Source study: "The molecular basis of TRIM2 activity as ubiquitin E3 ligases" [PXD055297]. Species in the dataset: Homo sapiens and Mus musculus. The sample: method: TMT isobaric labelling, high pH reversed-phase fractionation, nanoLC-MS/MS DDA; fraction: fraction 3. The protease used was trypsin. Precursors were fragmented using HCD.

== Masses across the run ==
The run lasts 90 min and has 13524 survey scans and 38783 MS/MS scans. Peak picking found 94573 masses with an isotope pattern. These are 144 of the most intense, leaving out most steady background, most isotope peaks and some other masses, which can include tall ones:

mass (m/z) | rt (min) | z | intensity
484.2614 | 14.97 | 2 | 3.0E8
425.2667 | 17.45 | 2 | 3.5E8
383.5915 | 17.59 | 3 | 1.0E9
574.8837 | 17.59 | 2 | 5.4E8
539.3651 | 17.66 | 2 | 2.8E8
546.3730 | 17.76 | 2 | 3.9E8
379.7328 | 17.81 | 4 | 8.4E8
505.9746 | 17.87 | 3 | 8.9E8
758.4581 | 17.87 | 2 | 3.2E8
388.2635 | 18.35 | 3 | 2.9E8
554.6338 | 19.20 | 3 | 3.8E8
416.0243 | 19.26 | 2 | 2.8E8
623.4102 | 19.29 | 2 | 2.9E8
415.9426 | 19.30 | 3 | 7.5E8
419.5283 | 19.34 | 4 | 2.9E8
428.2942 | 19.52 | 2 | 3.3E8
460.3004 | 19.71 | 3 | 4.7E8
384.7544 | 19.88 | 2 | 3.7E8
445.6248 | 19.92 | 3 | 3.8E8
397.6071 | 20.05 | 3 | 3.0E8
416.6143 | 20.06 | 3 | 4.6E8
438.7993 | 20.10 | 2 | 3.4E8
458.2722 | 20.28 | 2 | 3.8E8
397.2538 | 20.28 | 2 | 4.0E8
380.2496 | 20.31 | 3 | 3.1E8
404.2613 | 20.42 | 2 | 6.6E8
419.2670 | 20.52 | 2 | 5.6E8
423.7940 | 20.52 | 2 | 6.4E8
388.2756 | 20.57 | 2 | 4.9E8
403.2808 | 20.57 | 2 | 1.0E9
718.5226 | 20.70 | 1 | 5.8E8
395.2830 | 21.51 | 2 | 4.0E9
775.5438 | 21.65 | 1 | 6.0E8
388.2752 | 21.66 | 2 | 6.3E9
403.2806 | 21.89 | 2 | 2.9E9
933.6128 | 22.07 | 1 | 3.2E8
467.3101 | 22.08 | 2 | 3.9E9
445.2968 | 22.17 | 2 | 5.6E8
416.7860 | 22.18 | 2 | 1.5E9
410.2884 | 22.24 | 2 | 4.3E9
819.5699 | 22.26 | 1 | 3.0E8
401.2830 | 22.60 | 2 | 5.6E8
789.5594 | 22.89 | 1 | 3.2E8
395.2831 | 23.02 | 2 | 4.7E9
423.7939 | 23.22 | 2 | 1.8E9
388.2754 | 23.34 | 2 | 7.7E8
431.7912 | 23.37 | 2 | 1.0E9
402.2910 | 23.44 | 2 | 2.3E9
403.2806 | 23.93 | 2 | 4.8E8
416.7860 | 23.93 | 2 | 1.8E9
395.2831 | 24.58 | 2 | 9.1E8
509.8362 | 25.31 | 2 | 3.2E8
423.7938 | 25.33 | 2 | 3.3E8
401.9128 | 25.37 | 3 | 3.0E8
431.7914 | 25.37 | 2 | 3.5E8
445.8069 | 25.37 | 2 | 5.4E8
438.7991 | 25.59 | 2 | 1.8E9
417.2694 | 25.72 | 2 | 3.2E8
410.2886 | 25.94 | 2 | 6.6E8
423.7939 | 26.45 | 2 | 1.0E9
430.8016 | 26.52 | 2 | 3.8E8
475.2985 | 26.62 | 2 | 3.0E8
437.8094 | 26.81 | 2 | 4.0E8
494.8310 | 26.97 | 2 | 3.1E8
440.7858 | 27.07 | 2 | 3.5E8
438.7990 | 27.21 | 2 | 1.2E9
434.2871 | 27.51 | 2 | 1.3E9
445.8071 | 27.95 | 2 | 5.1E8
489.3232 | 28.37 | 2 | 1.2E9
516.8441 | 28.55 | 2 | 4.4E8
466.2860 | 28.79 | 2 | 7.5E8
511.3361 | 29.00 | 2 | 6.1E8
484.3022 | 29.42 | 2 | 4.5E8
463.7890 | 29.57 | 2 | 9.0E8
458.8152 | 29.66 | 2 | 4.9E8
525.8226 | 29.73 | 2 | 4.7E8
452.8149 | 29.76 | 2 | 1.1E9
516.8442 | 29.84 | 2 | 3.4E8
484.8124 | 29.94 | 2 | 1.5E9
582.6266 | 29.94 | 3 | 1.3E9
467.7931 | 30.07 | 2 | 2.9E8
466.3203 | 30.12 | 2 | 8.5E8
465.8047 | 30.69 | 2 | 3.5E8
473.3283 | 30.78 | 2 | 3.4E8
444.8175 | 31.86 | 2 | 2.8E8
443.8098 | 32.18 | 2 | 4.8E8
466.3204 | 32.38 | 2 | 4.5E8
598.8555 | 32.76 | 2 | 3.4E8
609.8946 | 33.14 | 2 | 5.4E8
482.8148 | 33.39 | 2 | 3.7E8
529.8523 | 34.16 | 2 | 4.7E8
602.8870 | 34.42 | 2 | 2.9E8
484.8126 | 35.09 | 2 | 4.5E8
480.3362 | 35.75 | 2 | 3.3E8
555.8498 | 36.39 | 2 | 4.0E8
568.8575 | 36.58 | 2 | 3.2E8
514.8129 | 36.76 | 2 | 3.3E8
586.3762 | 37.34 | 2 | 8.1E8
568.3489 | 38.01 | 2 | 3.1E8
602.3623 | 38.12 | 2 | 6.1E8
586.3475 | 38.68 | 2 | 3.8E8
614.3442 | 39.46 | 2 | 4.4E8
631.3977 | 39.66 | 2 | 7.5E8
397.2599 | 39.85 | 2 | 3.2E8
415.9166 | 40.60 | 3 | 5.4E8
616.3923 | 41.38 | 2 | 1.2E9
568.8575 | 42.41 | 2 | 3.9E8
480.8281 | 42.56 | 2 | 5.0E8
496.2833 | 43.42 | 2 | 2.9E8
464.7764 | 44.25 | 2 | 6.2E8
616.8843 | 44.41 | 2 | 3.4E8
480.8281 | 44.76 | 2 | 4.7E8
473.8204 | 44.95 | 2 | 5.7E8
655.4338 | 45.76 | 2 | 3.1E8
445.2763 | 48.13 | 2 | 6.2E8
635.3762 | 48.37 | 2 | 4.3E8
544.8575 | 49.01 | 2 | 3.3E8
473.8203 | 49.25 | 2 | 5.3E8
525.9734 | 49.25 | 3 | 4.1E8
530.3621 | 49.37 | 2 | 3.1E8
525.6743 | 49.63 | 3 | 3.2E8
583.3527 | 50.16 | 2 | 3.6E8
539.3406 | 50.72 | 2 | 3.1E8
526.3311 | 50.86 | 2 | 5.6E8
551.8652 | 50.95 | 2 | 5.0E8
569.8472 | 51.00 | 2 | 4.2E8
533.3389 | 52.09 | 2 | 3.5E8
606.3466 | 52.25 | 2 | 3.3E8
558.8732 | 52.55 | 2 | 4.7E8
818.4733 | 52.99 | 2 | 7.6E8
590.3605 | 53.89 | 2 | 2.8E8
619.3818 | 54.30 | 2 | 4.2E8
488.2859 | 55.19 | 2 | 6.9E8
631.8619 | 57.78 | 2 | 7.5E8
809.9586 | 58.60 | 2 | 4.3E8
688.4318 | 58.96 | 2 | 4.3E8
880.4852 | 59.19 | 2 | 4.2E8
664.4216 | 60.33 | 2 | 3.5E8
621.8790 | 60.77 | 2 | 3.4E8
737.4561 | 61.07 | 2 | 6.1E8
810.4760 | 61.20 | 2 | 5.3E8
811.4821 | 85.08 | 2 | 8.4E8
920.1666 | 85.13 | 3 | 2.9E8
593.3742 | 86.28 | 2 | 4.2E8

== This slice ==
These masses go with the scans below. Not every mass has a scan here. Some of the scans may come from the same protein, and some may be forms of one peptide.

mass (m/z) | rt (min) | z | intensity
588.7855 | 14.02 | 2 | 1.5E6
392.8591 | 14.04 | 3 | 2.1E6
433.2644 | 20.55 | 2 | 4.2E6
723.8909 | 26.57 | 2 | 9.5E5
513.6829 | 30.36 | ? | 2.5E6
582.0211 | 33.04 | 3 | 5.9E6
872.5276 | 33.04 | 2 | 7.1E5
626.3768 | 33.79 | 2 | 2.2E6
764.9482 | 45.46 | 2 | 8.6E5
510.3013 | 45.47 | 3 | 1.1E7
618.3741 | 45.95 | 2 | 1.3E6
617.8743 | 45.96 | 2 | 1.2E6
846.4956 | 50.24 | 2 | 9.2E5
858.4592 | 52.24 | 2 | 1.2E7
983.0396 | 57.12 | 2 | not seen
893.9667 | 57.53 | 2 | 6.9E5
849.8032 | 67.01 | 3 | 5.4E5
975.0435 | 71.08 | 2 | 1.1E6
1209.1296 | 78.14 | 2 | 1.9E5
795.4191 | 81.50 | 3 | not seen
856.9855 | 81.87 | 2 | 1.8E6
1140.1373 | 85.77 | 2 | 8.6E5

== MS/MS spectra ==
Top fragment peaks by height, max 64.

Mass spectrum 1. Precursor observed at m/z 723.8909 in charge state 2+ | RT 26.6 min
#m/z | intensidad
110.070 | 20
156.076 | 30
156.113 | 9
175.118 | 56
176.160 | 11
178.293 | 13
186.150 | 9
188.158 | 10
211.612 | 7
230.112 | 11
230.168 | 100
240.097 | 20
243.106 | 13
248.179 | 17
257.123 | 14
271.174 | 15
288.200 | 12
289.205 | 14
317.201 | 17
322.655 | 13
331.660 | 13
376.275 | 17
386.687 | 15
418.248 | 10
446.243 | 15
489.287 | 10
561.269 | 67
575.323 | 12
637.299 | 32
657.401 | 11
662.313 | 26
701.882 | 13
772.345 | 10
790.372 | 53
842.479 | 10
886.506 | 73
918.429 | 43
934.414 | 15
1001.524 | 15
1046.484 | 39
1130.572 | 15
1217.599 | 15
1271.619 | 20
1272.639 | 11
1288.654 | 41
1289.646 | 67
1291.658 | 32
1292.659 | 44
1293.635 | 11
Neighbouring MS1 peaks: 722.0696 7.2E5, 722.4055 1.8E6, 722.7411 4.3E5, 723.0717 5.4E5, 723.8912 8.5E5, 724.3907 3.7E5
Peaks accounted for:
m/z 175.118: y1
m/z 230.112: internal TQ
m/z 230.168: tag ion
m/z 257.123: internal QQ
m/z 271.174: y2-NH3
m/z 288.200: y2
m/z 289.205: a1
m/z 317.201: b1
m/z 418.248: a2
m/z 446.243: b2
m/z 561.269: b3
m/z 657.401: y5
m/z 662.313: b4
m/z 790.372: b5
m/z 886.506: y7
m/z 918.429: b6
m/z 1001.524: y8
m/z 1046.484: b7
m/z 1130.572: y9
m/z 1272.639: b9
Candidate sequences:
1. [TMT6plex]-SEDTQQQIIR (prob. 99%)

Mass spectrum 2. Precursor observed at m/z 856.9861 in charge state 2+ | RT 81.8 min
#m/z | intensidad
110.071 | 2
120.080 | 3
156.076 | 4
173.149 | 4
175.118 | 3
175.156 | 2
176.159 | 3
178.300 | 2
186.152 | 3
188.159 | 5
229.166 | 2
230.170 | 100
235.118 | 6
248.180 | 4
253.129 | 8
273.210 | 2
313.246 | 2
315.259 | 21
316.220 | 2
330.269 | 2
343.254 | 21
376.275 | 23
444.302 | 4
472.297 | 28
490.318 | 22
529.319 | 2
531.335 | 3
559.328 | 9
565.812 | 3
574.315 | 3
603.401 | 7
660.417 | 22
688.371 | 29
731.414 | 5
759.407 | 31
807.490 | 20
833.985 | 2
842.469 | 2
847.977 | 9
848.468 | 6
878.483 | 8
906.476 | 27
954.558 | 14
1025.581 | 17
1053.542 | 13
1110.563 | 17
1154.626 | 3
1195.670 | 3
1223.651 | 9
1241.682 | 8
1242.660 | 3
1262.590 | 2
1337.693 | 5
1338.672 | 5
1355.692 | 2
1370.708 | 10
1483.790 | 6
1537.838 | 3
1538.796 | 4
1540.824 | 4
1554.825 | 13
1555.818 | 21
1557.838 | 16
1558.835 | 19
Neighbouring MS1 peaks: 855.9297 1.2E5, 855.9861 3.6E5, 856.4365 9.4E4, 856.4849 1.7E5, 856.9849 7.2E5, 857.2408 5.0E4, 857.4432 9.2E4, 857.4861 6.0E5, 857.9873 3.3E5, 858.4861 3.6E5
Peaks accounted for:
m/z 120.080: imm(F)
m/z 230.170: tag ion
m/z 315.259: a1
m/z 343.254: b1
m/z 376.275: y1
m/z 444.302: a2
m/z 472.297: b2
m/z 490.318: y2
m/z 531.335: a3
m/z 559.328: b3
m/z 603.401: y3
m/z 660.417: y4
m/z 688.371: b4
m/z 731.414: a5
m/z 759.407: b5
m/z 807.490: y5
m/z 847.977: parent-H2O^2+
m/z 848.468: parent-NH3^2+
m/z 878.483: a6
m/z 906.476: b6
m/z 954.558: y6
m/z 1053.542: b7
m/z 1110.563: b8
m/z 1154.626: y8
m/z 1223.651: b9
m/z 1241.682: y9
m/z 1337.693: b10
m/z 1370.708: y10
Candidate sequences:
1. [TMT6plex]-IESEAFFGLNK[TMT6plex] (prob. 99%)

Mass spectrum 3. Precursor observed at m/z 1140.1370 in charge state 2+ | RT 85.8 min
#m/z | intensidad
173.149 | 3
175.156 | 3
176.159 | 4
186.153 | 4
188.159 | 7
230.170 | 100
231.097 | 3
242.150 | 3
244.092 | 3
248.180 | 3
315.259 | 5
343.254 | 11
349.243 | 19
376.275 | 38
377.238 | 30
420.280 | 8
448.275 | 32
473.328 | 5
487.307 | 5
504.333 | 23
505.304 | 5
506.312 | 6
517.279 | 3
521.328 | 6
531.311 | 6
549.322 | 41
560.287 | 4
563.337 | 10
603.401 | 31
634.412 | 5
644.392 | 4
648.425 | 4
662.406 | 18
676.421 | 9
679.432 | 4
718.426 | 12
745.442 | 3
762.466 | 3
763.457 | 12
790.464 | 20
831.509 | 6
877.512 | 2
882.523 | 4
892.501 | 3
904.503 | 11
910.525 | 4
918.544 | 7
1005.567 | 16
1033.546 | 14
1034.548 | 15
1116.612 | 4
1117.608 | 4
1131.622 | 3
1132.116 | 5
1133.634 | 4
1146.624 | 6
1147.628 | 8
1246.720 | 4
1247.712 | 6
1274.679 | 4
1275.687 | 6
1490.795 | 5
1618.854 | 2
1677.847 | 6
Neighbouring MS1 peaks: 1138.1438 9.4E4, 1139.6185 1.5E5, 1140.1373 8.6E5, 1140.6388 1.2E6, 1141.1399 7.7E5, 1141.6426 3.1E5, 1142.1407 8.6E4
Peaks accounted for:
m/z 230.170: tag ion
m/z 242.150: internal LQ
m/z 244.092: internal NE
m/z 349.243: a1
m/z 376.275: y1
m/z 377.238: b1
m/z 420.280: a2
m/z 448.275: b2
m/z 487.307: y2-NH3
m/z 504.333: y2
m/z 521.328: a3
m/z 531.311: b3-H2O
m/z 549.322: b3
m/z 603.401: y3
m/z 634.412: a4
m/z 644.392: b4-H2O
m/z 662.406: b4
m/z 718.426: y4
m/z 762.466: a5
m/z 790.464: b5
m/z 831.509: y5
m/z 904.503: b6
m/z 918.544: y6
m/z 1005.567: y7
m/z 1033.546: b7
m/z 1034.548: b7 iso1
m/z 1116.612: y8-NH3
m/z 1117.608: y8-NH3 iso1
m/z 1131.622: parent-NH3^2+
m/z 1132.116: parent-NH3^2+ iso1
m/z 1133.634: y8
m/z 1146.624: b8
m/z 1147.628: b8 iso1
m/z 1246.720: y9
Candidate sequences:
1. [TMT6plex]-FATLQNELQSSLDVQK[TMT6plex] (prob. 99%)

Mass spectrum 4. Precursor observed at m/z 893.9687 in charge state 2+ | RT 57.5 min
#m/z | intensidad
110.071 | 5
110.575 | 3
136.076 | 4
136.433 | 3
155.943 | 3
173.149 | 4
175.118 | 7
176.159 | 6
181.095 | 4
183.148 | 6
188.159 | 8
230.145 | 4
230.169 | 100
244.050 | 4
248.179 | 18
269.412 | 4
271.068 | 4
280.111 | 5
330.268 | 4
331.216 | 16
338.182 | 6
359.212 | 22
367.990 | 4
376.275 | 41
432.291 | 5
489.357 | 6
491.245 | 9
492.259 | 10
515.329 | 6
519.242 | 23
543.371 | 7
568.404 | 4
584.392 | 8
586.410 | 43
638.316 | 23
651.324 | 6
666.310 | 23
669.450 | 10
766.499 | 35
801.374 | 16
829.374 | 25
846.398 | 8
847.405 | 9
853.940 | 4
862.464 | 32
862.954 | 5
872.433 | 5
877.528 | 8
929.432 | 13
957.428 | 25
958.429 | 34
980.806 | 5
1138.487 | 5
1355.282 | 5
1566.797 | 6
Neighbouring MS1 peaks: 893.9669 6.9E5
Peaks accounted for:
m/z 136.076: imm(Y)
m/z 230.169: tag ion
m/z 331.216: a1
m/z 359.212: b1
m/z 376.275: y1
m/z 489.357: y2
m/z 491.245: a2
m/z 519.242: b2
m/z 568.404: y3-H2O
m/z 586.410: y3
m/z 638.316: a3
m/z 666.310: b3
m/z 669.450: y4-CH4SO
m/z 766.499: y5-CH4SO
m/z 801.374: a4
m/z 829.374: b4
m/z 929.432: a5
m/z 957.428: b5
Candidate sequences:
1. [TMT6plex]-EC[Carbamidomethyl]FYQPM[Oxidation]PLK[TMT6plex] (prob. 99%)

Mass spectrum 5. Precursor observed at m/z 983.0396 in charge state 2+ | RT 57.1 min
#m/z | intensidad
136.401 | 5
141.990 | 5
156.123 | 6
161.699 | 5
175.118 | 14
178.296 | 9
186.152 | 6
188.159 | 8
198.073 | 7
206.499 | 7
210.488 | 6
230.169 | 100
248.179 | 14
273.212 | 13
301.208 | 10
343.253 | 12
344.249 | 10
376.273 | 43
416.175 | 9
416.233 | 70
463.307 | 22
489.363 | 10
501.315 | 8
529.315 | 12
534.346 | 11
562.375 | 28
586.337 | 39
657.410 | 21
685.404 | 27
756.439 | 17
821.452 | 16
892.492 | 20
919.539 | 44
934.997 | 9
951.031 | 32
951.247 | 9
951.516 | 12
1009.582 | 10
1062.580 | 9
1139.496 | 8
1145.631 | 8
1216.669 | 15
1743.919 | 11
Peaks accounted for:
m/z 230.169: tag ion
m/z 273.212: a1
m/z 301.208: b1
m/z 376.273: y1
m/z 416.233: b2
m/z 463.307: y2
m/z 501.315: a3
m/z 529.315: b3
m/z 562.375: y3
m/z 586.337: b4
m/z 657.410: a5
m/z 685.404: b5
m/z 756.439: b6
m/z 821.452: y6
m/z 892.492: y7
m/z 951.031: parent-CH4SO^2+
m/z 1009.582: b9-CH4SO
m/z 1062.580: y9
m/z 1145.631: y10-CH4SO
m/z 1216.669: y11-CH4SO
Candidate sequences:
1. [TMT6plex]-ADIGVAM[Oxidation]GIAGSDVSK[TMT6plex] (prob. 99%)

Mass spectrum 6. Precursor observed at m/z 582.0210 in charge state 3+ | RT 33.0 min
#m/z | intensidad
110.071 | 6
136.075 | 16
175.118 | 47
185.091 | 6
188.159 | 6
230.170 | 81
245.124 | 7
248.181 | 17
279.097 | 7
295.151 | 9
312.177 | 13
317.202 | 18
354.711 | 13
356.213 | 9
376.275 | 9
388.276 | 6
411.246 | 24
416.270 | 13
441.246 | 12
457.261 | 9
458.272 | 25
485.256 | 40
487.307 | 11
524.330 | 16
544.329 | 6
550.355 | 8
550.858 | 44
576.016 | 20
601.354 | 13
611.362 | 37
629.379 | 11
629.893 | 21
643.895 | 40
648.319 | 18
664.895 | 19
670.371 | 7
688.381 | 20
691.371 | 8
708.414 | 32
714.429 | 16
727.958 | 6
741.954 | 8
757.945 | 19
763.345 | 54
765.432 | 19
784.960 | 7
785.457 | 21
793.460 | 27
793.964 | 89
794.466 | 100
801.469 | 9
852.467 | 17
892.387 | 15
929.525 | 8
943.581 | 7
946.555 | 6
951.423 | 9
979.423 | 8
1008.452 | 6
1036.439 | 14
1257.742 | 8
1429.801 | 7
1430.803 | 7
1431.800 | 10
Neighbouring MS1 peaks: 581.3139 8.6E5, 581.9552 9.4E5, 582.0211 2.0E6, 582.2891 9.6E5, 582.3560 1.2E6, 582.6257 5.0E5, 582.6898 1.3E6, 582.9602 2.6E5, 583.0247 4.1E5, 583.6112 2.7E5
Peaks accounted for:
m/z 175.118: y1
m/z 230.170: tag ion
m/z 245.124: y2-NH3
m/z 317.202: b1
m/z 388.276: a2
m/z 416.270: b2
m/z 441.246: y4-NH3
m/z 458.272: y4
m/z 487.307: b3
m/z 544.329: b4
m/z 576.016: parent-H2O^3+
m/z 601.354: b5
m/z 629.379: y10^2+
m/z 643.895: b9^2+
m/z 664.895: y11^2+
m/z 670.371: b6-H2O
m/z 688.381: b6
m/z 714.429: y12^2+
m/z 741.954: b11^2+
m/z 801.469: b7
m/z 929.525: b8
m/z 943.581: y6
m/z 1257.742: y10
Candidate sequences:
1. [TMT6plex]-SVAGGSLQK[TMT6plex]PVSR (prob. 99%)
Probably co-isolated: [TMT6plex]-QEYDESGPSIVHR (3+, m/z 582.63): y2 312.177, y3 411.246, y4 524.330, y5 611.362, y6 708.414, y7 765.432, y8 852.467

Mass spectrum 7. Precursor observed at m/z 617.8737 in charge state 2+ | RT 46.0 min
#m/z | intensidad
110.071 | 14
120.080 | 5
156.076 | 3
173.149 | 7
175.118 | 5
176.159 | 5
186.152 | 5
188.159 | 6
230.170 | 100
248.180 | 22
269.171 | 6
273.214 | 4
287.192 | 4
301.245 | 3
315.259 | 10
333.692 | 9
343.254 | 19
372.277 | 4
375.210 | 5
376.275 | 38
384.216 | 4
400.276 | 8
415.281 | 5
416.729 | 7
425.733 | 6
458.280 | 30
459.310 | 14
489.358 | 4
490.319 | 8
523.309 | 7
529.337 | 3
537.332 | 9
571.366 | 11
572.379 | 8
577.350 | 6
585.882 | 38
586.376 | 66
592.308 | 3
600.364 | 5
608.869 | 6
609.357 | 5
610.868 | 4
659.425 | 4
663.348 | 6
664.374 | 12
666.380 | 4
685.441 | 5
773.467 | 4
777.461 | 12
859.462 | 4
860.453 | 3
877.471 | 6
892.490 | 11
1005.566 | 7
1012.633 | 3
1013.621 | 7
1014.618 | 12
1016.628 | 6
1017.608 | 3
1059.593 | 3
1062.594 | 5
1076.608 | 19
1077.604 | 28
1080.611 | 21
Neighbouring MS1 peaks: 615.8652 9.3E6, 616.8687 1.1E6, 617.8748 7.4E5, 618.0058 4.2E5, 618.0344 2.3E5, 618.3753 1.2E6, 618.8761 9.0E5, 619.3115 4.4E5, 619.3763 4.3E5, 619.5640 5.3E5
Peaks accounted for:
m/z 230.170: tag ion
m/z 315.259: a1
m/z 343.254: b1
m/z 376.275: y1
m/z 458.280: b2
m/z 490.319: y2
m/z 571.366: b3
m/z 577.350: y3
m/z 608.869: parent-H2O^2+
m/z 609.357: parent-NH3^2+
m/z 664.374: y4
m/z 777.461: y5
m/z 859.462: b6
m/z 892.490: y6
Candidate sequences:
1. [TMT6plex]-LDLSSNK[TMT6plex] (prob. 80%)

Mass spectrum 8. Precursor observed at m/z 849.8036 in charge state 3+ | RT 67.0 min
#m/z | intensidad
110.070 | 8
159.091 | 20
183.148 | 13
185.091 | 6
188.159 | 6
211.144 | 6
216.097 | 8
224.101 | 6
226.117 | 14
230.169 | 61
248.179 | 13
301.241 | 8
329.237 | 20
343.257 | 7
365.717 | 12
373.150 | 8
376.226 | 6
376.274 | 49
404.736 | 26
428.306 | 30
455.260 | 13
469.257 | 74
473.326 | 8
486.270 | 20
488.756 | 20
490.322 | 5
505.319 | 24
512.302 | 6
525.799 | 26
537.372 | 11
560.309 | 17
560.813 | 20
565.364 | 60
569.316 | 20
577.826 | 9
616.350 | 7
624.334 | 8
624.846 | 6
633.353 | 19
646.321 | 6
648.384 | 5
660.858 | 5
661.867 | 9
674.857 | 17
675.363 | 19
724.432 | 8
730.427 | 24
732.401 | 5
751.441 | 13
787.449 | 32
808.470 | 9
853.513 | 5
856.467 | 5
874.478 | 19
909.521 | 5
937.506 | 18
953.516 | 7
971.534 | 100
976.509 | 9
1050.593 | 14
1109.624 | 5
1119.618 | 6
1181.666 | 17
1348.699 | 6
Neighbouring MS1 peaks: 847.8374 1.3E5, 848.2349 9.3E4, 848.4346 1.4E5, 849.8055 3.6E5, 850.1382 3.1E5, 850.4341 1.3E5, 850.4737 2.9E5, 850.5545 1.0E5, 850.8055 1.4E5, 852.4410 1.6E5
Peaks accounted for:
m/z 110.070: imm(H)
m/z 159.091: imm(W)
m/z 183.148: internal PI-CO
m/z 185.091: internal PS
m/z 211.144: internal PI
m/z 216.097: internal SQ
m/z 226.117: internal PQ
m/z 230.169: tag ion
m/z 301.241: a1
m/z 329.237: b1
m/z 365.717: y4^2+
m/z 373.150: internal WGE
m/z 376.226: b4^2+
m/z 376.274: y1
m/z 404.736: b5^2+
m/z 428.306: b2
m/z 469.257: b6^2+
m/z 486.270: y7^2+
m/z 505.319: y2
m/z 525.799: b7^2+
m/z 537.372: a3
m/z 560.309: b8-H2O^2+
m/z 560.813: b8-H2O^2+ iso1
m/z 565.364: b3
m/z 569.316: b8^2+
m/z 616.350: y3-NH3
m/z 624.334: b9-H2O^2+
m/z 674.857: b10-H2O^2+
m/z 675.363: b10-H2O^2+ iso1
m/z 730.427: y4
m/z 732.401: b11^2+
m/z 751.441: b4
m/z 787.449: y5
m/z 808.470: b5
m/z 856.467: y6-H2O
m/z 874.478: y6
m/z 937.506: b6
m/z 953.516: y7-H2O
m/z 971.534: y7
m/z 1050.593: b7
m/z 1119.618: b8-H2O
m/z 1181.666: y9
Candidate sequences:
1. [TMT6plex]-VVHWGELSQTPIPSGPQEK[TMT6plex] (prob. 99%)

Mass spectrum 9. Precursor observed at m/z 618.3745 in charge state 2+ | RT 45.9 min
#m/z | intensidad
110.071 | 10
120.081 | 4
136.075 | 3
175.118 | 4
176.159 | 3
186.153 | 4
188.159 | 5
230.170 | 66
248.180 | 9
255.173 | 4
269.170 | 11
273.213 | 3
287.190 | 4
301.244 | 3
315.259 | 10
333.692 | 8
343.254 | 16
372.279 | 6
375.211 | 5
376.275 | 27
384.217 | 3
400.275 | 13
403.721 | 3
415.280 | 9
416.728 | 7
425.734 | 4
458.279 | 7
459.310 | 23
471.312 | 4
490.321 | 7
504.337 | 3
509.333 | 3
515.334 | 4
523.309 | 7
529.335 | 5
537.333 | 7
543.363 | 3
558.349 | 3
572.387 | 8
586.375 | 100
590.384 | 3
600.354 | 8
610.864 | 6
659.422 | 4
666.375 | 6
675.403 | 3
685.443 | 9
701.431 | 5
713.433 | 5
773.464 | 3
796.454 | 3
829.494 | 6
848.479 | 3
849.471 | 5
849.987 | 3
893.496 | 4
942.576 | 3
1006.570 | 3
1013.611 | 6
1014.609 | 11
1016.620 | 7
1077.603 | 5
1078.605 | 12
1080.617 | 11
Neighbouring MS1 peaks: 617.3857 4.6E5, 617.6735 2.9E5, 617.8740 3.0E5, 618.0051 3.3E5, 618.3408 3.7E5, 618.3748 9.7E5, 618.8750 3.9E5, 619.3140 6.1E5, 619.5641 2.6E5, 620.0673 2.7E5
Peaks accounted for:
m/z 230.170: tag ion
m/z 315.259: a1
m/z 343.254: b1
m/z 376.275: y1
m/z 458.279: b2
m/z 490.321: y2
m/z 543.363: a3
Candidate sequences:
1. [TMT6plex]-LDLSSNK[TMT6plex] picked at isotope +1 (prob. 40%)
2. [TMT6plex]-LGHSPLGGLR (prob. 15%)
Another sequence also explains some of the peaks.

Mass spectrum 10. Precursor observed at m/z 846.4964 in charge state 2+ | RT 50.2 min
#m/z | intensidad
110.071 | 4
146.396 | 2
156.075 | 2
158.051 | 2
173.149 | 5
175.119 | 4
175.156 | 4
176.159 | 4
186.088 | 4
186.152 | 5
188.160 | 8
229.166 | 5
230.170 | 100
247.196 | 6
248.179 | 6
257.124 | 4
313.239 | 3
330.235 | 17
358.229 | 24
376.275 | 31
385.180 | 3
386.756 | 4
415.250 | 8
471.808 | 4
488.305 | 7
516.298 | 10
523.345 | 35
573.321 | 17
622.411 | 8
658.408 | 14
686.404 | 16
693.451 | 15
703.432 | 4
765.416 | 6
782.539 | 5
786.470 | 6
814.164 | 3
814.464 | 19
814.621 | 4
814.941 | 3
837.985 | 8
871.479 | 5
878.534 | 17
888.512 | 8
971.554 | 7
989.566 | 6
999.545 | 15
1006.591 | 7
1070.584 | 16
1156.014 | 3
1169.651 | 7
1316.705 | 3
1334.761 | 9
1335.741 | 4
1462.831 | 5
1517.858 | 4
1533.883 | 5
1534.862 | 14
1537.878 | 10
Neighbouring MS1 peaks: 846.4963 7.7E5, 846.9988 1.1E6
Peaks accounted for:
m/z 186.088: internal QG
m/z 230.170: tag ion
m/z 257.124: internal GQA
m/z 330.235: a1
m/z 358.229: b1
m/z 376.275: y1
m/z 385.180: internal QGQA
m/z 415.250: b2
m/z 488.305: a3
m/z 516.298: b3
m/z 523.345: y2
m/z 573.321: b4
m/z 622.411: y3
m/z 658.408: a5
m/z 686.404: b5
m/z 693.451: y4
m/z 786.470: a6
m/z 814.464: b6
m/z 837.985: parent-NH3^2+
m/z 871.479: b7
m/z 878.534: y6
m/z 971.554: a8
m/z 989.566: y7-NH3
m/z 999.545: b8
m/z 1006.591: y7
m/z 1070.584: b9
m/z 1169.651: b10
m/z 1316.705: b11
m/z 1334.761: y11
Candidate sequences:
1. [TMT6plex]-QGTGLQGQAVFK[TMT6plex] (prob. 99%)

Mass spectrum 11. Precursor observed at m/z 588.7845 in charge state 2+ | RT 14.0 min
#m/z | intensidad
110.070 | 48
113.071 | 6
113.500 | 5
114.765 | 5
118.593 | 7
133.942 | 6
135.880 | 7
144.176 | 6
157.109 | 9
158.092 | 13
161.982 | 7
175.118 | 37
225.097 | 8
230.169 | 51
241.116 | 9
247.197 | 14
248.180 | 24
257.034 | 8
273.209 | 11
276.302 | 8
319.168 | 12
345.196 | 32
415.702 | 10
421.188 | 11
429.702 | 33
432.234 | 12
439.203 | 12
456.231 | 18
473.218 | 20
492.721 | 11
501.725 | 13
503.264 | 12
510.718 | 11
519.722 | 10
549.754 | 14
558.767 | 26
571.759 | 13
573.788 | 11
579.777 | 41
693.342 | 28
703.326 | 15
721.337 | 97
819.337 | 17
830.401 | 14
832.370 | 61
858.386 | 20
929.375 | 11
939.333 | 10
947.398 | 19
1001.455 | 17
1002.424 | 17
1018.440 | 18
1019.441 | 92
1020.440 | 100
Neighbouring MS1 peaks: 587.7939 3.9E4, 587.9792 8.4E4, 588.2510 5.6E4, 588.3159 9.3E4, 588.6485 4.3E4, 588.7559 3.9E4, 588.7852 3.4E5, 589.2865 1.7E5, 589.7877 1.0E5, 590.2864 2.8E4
Peaks accounted for:
m/z 110.070: imm(H)
m/z 157.109: y1-H2O
m/z 158.092: y1-NH3
m/z 175.118: y1
m/z 225.097: internal HS
m/z 230.169: tag ion
m/z 319.168: y3
m/z 345.196: b1
m/z 429.702: b6^2+
m/z 432.234: b2
m/z 439.203: y4-NH3
m/z 456.231: y4
m/z 473.218: b7^2+
m/z 492.721: b8-H2O^2+
m/z 501.725: b8^2+
m/z 503.264: b3
m/z 579.777: parent-H2O^2+
m/z 693.342: a5
m/z 703.326: b5-H2O
m/z 721.337: b5
m/z 830.401: a6
m/z 832.370: y8
m/z 858.386: b6
Candidate sequences:
1. [TMT6plex]-DSASMHSGR (prob. 85%)

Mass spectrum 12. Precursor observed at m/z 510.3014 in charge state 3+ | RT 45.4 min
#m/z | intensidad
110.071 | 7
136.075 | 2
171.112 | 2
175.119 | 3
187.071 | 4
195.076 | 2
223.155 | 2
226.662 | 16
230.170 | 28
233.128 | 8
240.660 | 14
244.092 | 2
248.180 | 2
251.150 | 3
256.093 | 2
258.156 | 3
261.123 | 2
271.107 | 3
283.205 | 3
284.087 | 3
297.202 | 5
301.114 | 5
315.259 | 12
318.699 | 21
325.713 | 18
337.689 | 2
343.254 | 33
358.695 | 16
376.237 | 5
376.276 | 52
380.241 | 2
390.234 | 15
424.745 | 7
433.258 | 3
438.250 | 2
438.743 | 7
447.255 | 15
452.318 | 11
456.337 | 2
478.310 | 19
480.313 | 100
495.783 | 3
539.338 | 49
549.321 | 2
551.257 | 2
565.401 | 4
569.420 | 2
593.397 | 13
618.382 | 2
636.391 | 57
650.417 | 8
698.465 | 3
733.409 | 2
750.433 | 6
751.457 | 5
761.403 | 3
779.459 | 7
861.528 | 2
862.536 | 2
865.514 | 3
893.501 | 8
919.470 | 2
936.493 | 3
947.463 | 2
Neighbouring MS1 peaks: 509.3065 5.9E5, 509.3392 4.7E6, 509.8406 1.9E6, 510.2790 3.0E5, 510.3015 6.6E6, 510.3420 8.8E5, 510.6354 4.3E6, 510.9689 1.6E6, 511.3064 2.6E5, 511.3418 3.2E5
Peaks accounted for:
m/z 110.071: imm(H)
m/z 136.075: imm(Y)
m/z 171.112: internal IG
m/z 187.071: internal GE
m/z 223.155: internal HI-CO
m/z 230.170: tag ion
m/z 233.128: internal PY-CO
m/z 240.660: b2^2+
m/z 244.092: internal EN
m/z 251.150: internal HI
m/z 261.123: internal PY
m/z 297.202: b3^2+
m/z 301.114: internal GEN
m/z 315.259: a1
m/z 318.699: y3^2+
m/z 325.713: b4^2+
m/z 343.254: b1
m/z 376.276: y1
m/z 390.234: b5^2+
m/z 438.250: b6-H2O^2+
m/z 438.743: b6-NH3^2+
m/z 447.255: b6^2+
m/z 452.318: a2
m/z 480.313: b2
m/z 495.783: b7^2+
m/z 539.338: y2
m/z 565.401: a3
m/z 593.397: b3
m/z 618.382: y3-H2O
m/z 636.391: y3
m/z 650.417: b4
m/z 733.409: y4-NH3
m/z 750.433: y4
m/z 779.459: b5
m/z 865.514: a6
m/z 893.501: b6
m/z 919.470: y6-NH3
m/z 936.493: y6
Candidate sequences:
1. [TMT6plex]-IHIGENPYK[TMT6plex] (prob. 99%)

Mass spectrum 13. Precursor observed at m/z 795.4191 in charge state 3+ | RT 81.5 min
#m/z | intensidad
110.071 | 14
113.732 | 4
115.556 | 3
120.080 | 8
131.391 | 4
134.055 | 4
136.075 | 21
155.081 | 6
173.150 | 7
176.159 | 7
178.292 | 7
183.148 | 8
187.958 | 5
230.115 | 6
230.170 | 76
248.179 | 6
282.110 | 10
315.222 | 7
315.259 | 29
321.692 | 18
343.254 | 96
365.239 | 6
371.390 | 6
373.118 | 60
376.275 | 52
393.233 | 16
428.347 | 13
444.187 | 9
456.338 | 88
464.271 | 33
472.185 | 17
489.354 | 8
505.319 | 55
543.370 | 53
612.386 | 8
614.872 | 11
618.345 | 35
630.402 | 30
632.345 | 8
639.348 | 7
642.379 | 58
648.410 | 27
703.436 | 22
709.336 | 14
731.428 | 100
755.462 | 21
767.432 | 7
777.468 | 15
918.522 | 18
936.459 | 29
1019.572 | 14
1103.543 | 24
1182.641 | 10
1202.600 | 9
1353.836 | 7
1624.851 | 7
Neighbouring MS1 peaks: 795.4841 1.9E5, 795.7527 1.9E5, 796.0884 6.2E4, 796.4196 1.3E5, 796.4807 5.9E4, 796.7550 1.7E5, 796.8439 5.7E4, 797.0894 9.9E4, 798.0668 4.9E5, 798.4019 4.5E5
Peaks accounted for:
m/z 110.071: imm(H)
m/z 136.075: imm(Y)
m/z 155.081: internal PG
m/z 230.170: tag ion
m/z 321.692: y3^2+
m/z 365.239: a1
m/z 373.118: internal PC[Carbamidomethyl]D
m/z 376.275: y1
m/z 393.233: b1
m/z 464.271: b2
m/z 472.185: internal PC[Carbamidomethyl]DV
m/z 505.319: y2
m/z 618.345: b4
m/z 632.345: y8-H2O^2+
m/z 642.379: y3
m/z 703.436: a5
m/z 731.428: b5
m/z 755.462: y4
m/z 918.522: y5
m/z 1019.572: y6
m/z 1103.543: b8
m/z 1182.641: y7
m/z 1202.600: b9
Candidate sequences:
1. [TMT6plex]-YAPGLPC[Carbamidomethyl]DVYTYLHEK[TMT6plex] (prob. 99%)

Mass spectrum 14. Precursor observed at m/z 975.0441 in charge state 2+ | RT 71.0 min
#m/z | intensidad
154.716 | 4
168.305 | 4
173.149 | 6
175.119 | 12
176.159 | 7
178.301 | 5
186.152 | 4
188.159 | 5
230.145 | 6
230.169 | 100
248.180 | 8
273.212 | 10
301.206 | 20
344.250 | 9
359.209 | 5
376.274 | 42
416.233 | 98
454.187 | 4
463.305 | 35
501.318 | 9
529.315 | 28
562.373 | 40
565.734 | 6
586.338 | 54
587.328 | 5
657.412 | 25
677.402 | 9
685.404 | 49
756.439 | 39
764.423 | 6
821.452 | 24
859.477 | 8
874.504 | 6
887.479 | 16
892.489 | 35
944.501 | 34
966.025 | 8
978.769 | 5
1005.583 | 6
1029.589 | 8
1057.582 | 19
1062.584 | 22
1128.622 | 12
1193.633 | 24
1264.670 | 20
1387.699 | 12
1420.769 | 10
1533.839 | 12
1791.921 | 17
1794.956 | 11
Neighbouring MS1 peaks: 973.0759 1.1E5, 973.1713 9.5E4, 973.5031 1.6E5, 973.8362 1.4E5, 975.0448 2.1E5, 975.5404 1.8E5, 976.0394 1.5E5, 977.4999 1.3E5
Against scan 5, this peptide measures about 15.99 Da lighter. Shared peaks include that scan's b5, b6, y1, y2, y3, y6, y7 and y9.
Peaks accounted for:
m/z 230.169: tag ion
m/z 273.212: a1
m/z 301.206: b1
m/z 376.274: y1
m/z 416.233: b2
m/z 463.305: y2
m/z 501.318: a3
m/z 529.315: b3
m/z 562.373: y3
m/z 586.338: b4
m/z 657.412: a5
m/z 677.402: y4
m/z 685.404: b5
m/z 756.439: b6
m/z 764.423: y5
m/z 821.452: y6
m/z 887.479: b7
m/z 892.489: y7
m/z 944.501: b8
m/z 966.025: parent-H2O^2+
m/z 1029.589: a9
m/z 1057.582: b9
m/z 1062.584: y9
m/z 1128.622: b10
m/z 1193.633: y10
m/z 1264.670: y11
m/z 1387.699: b13
m/z 1420.769: y13
m/z 1533.839: y14
Candidate sequences:
1. [TMT6plex]-ADIGVAMGIAGSDVSK[TMT6plex] (prob. 99%)

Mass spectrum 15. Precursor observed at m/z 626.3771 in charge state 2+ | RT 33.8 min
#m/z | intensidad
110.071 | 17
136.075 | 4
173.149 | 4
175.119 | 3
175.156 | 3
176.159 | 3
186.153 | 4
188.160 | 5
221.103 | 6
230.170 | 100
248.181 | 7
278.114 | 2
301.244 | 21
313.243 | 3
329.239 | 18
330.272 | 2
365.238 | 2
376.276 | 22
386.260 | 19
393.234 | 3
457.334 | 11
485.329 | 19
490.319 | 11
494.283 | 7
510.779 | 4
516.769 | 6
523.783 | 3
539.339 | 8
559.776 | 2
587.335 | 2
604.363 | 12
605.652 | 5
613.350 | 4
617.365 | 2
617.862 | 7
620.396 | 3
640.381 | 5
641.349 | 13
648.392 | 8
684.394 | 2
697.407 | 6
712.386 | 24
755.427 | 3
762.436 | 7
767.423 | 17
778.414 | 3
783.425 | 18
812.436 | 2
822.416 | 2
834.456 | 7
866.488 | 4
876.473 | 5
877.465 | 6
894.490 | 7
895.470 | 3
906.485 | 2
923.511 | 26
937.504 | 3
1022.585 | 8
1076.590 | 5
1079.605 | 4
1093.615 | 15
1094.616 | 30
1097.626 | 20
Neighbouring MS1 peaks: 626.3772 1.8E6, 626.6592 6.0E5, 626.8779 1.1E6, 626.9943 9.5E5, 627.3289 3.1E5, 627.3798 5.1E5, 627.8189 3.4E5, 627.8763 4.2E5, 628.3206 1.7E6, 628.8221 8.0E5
Peaks accounted for:
m/z 136.075: imm(Y)
m/z 230.170: tag ion
m/z 301.244: a1
m/z 329.239: b1
m/z 376.276: y1
m/z 386.260: b2
m/z 457.334: a3
m/z 485.329: b3
m/z 490.319: y2
m/z 587.335: y3-NH3
m/z 604.363: y3
m/z 617.365: parent-H2O^2+
m/z 617.862: parent-NH3^2+
m/z 620.396: a4
m/z 648.392: b4
m/z 762.436: b5
m/z 767.423: y4
m/z 866.488: y5
m/z 876.473: b6
m/z 906.485: y6-NH3
m/z 923.511: y6
Candidate sequences:
1. [TMT6plex]-VGVYNNK[TMT6plex] (prob. 99%)

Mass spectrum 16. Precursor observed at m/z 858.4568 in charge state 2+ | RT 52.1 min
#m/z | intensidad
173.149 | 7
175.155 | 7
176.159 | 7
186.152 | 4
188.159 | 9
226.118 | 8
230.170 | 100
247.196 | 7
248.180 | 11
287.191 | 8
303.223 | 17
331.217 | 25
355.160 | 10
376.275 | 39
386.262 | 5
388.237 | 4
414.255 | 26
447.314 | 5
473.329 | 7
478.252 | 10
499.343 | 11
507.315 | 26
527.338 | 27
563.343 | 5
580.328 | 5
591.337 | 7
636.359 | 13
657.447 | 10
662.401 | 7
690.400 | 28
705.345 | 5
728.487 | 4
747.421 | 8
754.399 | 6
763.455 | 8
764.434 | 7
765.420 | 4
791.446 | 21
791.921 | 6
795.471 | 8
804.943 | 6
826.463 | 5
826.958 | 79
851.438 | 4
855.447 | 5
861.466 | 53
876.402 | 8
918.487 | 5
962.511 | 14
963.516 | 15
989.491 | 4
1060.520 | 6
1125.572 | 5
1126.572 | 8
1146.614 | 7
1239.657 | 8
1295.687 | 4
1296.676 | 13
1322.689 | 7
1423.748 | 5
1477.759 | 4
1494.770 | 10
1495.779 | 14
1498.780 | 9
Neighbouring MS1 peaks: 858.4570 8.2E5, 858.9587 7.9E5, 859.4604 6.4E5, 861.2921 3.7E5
Peaks accounted for:
m/z 230.170: tag ion
m/z 303.223: a1
m/z 331.217: b1
m/z 355.160: internal PQE
m/z 376.275: y1
m/z 414.255: b2-CH4SO
m/z 478.252: b2
m/z 507.315: y2
m/z 527.338: b3-CH4SO
m/z 563.343: a3
m/z 591.337: b3
m/z 636.359: y3
m/z 690.400: b4-CH4SO
m/z 754.399: b4
m/z 791.446: b5-CH4SO
m/z 826.463: parent-CH4SO^2+
m/z 855.447: b5
m/z 861.466: y5
m/z 962.511: y6
m/z 963.516: y6 iso1
m/z 1125.572: y7
Candidate sequences:
1. [TMT6plex]-TM[Oxidation]LYTPQEMK[TMT6plex] (prob. 99%)

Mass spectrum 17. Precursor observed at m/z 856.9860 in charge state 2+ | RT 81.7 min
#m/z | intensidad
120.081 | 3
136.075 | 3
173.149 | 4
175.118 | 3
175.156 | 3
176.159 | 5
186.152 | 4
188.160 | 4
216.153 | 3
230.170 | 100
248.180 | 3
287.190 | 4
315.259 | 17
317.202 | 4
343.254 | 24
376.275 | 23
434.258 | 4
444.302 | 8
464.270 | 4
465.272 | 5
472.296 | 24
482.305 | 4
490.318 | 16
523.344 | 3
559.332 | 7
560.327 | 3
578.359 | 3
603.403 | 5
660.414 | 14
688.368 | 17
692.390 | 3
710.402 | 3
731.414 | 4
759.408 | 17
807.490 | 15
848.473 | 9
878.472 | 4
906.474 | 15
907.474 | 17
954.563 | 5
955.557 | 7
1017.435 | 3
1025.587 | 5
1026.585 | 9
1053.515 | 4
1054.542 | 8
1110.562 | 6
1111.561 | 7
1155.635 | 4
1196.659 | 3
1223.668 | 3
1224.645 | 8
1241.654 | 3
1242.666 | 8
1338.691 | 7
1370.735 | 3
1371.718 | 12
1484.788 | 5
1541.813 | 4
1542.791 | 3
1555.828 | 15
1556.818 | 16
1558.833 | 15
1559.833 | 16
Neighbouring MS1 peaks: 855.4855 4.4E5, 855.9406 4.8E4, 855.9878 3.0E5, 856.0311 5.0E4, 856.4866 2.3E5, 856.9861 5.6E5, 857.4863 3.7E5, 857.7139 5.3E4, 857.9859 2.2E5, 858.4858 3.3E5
The same precursor as scan 2 and at about the same time. Shared peaks include scan 2's b9, y1, y2, y3, y4, y5, y6 and y9.
Peaks accounted for:
m/z 120.081: imm(F)
m/z 230.170: tag ion
m/z 315.259: a1
m/z 343.254: b1
m/z 376.275: y1
m/z 444.302: a2
m/z 472.296: b2
m/z 490.318: y2
m/z 559.332: b3
m/z 603.403: y3
m/z 660.414: y4
m/z 688.368: b4
m/z 731.414: a5
m/z 759.408: b5
m/z 807.490: y5
m/z 848.473: parent-NH3^2+
m/z 906.474: b6
m/z 907.474: b6 iso1
m/z 954.563: y6
m/z 1025.587: y7
m/z 1110.562: b8
m/z 1111.561: b8 iso1
m/z 1223.668: b9
m/z 1224.645: y9-NH3
m/z 1241.654: y9
Candidate sequences:
1. [TMT6plex]-IESEAFFGLNK[TMT6plex] (prob. 99%)

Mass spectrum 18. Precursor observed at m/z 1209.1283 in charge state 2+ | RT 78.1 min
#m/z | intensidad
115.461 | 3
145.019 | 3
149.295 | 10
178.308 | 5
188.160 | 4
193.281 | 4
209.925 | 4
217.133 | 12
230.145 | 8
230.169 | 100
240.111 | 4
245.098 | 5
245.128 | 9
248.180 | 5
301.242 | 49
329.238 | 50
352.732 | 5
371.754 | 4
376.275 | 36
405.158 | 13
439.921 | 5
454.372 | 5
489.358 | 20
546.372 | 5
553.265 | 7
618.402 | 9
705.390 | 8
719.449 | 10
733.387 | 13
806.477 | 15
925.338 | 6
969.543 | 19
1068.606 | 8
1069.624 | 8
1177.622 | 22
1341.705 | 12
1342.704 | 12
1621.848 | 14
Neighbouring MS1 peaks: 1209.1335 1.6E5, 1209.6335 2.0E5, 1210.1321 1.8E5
Peaks accounted for:
m/z 217.133: internal PF-CO
m/z 230.169: tag ion
m/z 245.128: internal PF
m/z 301.242: a1
m/z 329.238: b1
m/z 376.275: y1
m/z 405.158: internal PFC[Carbamidomethyl]
m/z 489.358: y2
m/z 618.402: y3
m/z 705.390: a4
m/z 719.449: y4
m/z 733.387: b4
m/z 806.477: y5
m/z 969.543: y6
m/z 1068.606: y7
m/z 1341.705: y10
m/z 1342.704: y10 iso1
Candidate sequences:
1. [TMT6plex]-VPFC[Carbamidomethyl]PM[Oxidation]VGSEVYSTEIK[TMT6plex] (prob. 99%)

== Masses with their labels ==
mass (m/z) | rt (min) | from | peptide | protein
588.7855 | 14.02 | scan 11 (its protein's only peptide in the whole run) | [TMT6plex]-DSASMHSGR | Hoxa5 (rests on one peptide)
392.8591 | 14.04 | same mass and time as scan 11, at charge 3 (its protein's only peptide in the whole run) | [TMT6plex]-DSASMHSGR | Hoxa5 (rests on one peptide)
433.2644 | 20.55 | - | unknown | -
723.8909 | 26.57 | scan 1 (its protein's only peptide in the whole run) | [TMT6plex]-SEDTQQQIIR | Ap3s1 (rests on one peptide)
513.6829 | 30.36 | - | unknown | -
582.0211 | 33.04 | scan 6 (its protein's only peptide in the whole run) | [TMT6plex]-SVAGGSLQK[TMT6plex]PVSR | Prr36 (rests on one peptide)
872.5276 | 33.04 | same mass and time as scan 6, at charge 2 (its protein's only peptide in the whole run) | [TMT6plex]-SVAGGSLQK[TMT6plex]PVSR | Prr36 (rests on one peptide)
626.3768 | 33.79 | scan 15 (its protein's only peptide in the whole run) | [TMT6plex]-VGVYNNK[TMT6plex] | Cntn3 (or a close relative) (rests on one peptide)
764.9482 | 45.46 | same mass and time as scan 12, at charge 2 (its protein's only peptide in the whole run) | [TMT6plex]-IHIGENPYK[TMT6plex] | Znf629 (rests on one peptide)
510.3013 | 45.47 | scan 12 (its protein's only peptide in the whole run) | [TMT6plex]-IHIGENPYK[TMT6plex] | Znf629 (rests on one peptide)
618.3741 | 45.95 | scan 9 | [TMT6plex]-LDLSSNK[TMT6plex] picked at isotope +1 (only a guess) | Lrrc17 (or a close relative), if the peptide is right
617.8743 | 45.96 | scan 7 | [TMT6plex]-LDLSSNK[TMT6plex] (uncertain) | Lrrc17 (or a close relative), if the peptide is right
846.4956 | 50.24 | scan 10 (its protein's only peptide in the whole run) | [TMT6plex]-QGTGLQGQAVFK[TMT6plex] | Leo1 (rests on one peptide)
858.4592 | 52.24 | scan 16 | [TMT6plex]-TM[Oxidation]LYTPQEMK[TMT6plex] | Ruvbl1
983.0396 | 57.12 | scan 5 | [TMT6plex]-ADIGVAM[Oxidation]GIAGSDVSK[TMT6plex] | Atp1a3 (or a close relative)
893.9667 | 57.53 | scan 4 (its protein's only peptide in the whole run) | [TMT6plex]-EC[Carbamidomethyl]FYQPM[Oxidation]PLK[TMT6plex] | TMED5 (rests on one peptide)
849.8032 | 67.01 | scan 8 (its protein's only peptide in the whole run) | [TMT6plex]-VVHWGELSQTPIPSGPQEK[TMT6plex] | Ccdc97 (rests on one peptide)
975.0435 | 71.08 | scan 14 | [TMT6plex]-ADIGVAMGIAGSDVSK[TMT6plex] | Atp1a3 (or a close relative)
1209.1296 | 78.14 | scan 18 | [TMT6plex]-VPFC[Carbamidomethyl]PM[Oxidation]VGSEVYSTEIK[TMT6plex] | Ruvbl1
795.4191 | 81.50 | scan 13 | [TMT6plex]-YAPGLPC[Carbamidomethyl]DVYTYLHEK[TMT6plex] | Lrrc17
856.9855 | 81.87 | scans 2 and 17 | [TMT6plex]-IESEAFFGLNK[TMT6plex] | Lrrc17
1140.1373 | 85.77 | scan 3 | [TMT6plex]-FATLQNELQSSLDVQK[TMT6plex] | Xpr1

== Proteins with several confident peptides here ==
- Scans 2, 13 and 17: 2 peptides of Leucine-rich repeat-containing protein 17 (Lrrc17, Q9CXD9). These scans cover residues 50-65 and 122-132 of its 443 residues. Scans 7 and 9 may belong here too.
- Scans 16 and 18: 2 peptides of RuvB-like 1 (Ruvbl1, P60122). These scans cover residues 91-107 and 363-372 of its 456 residues.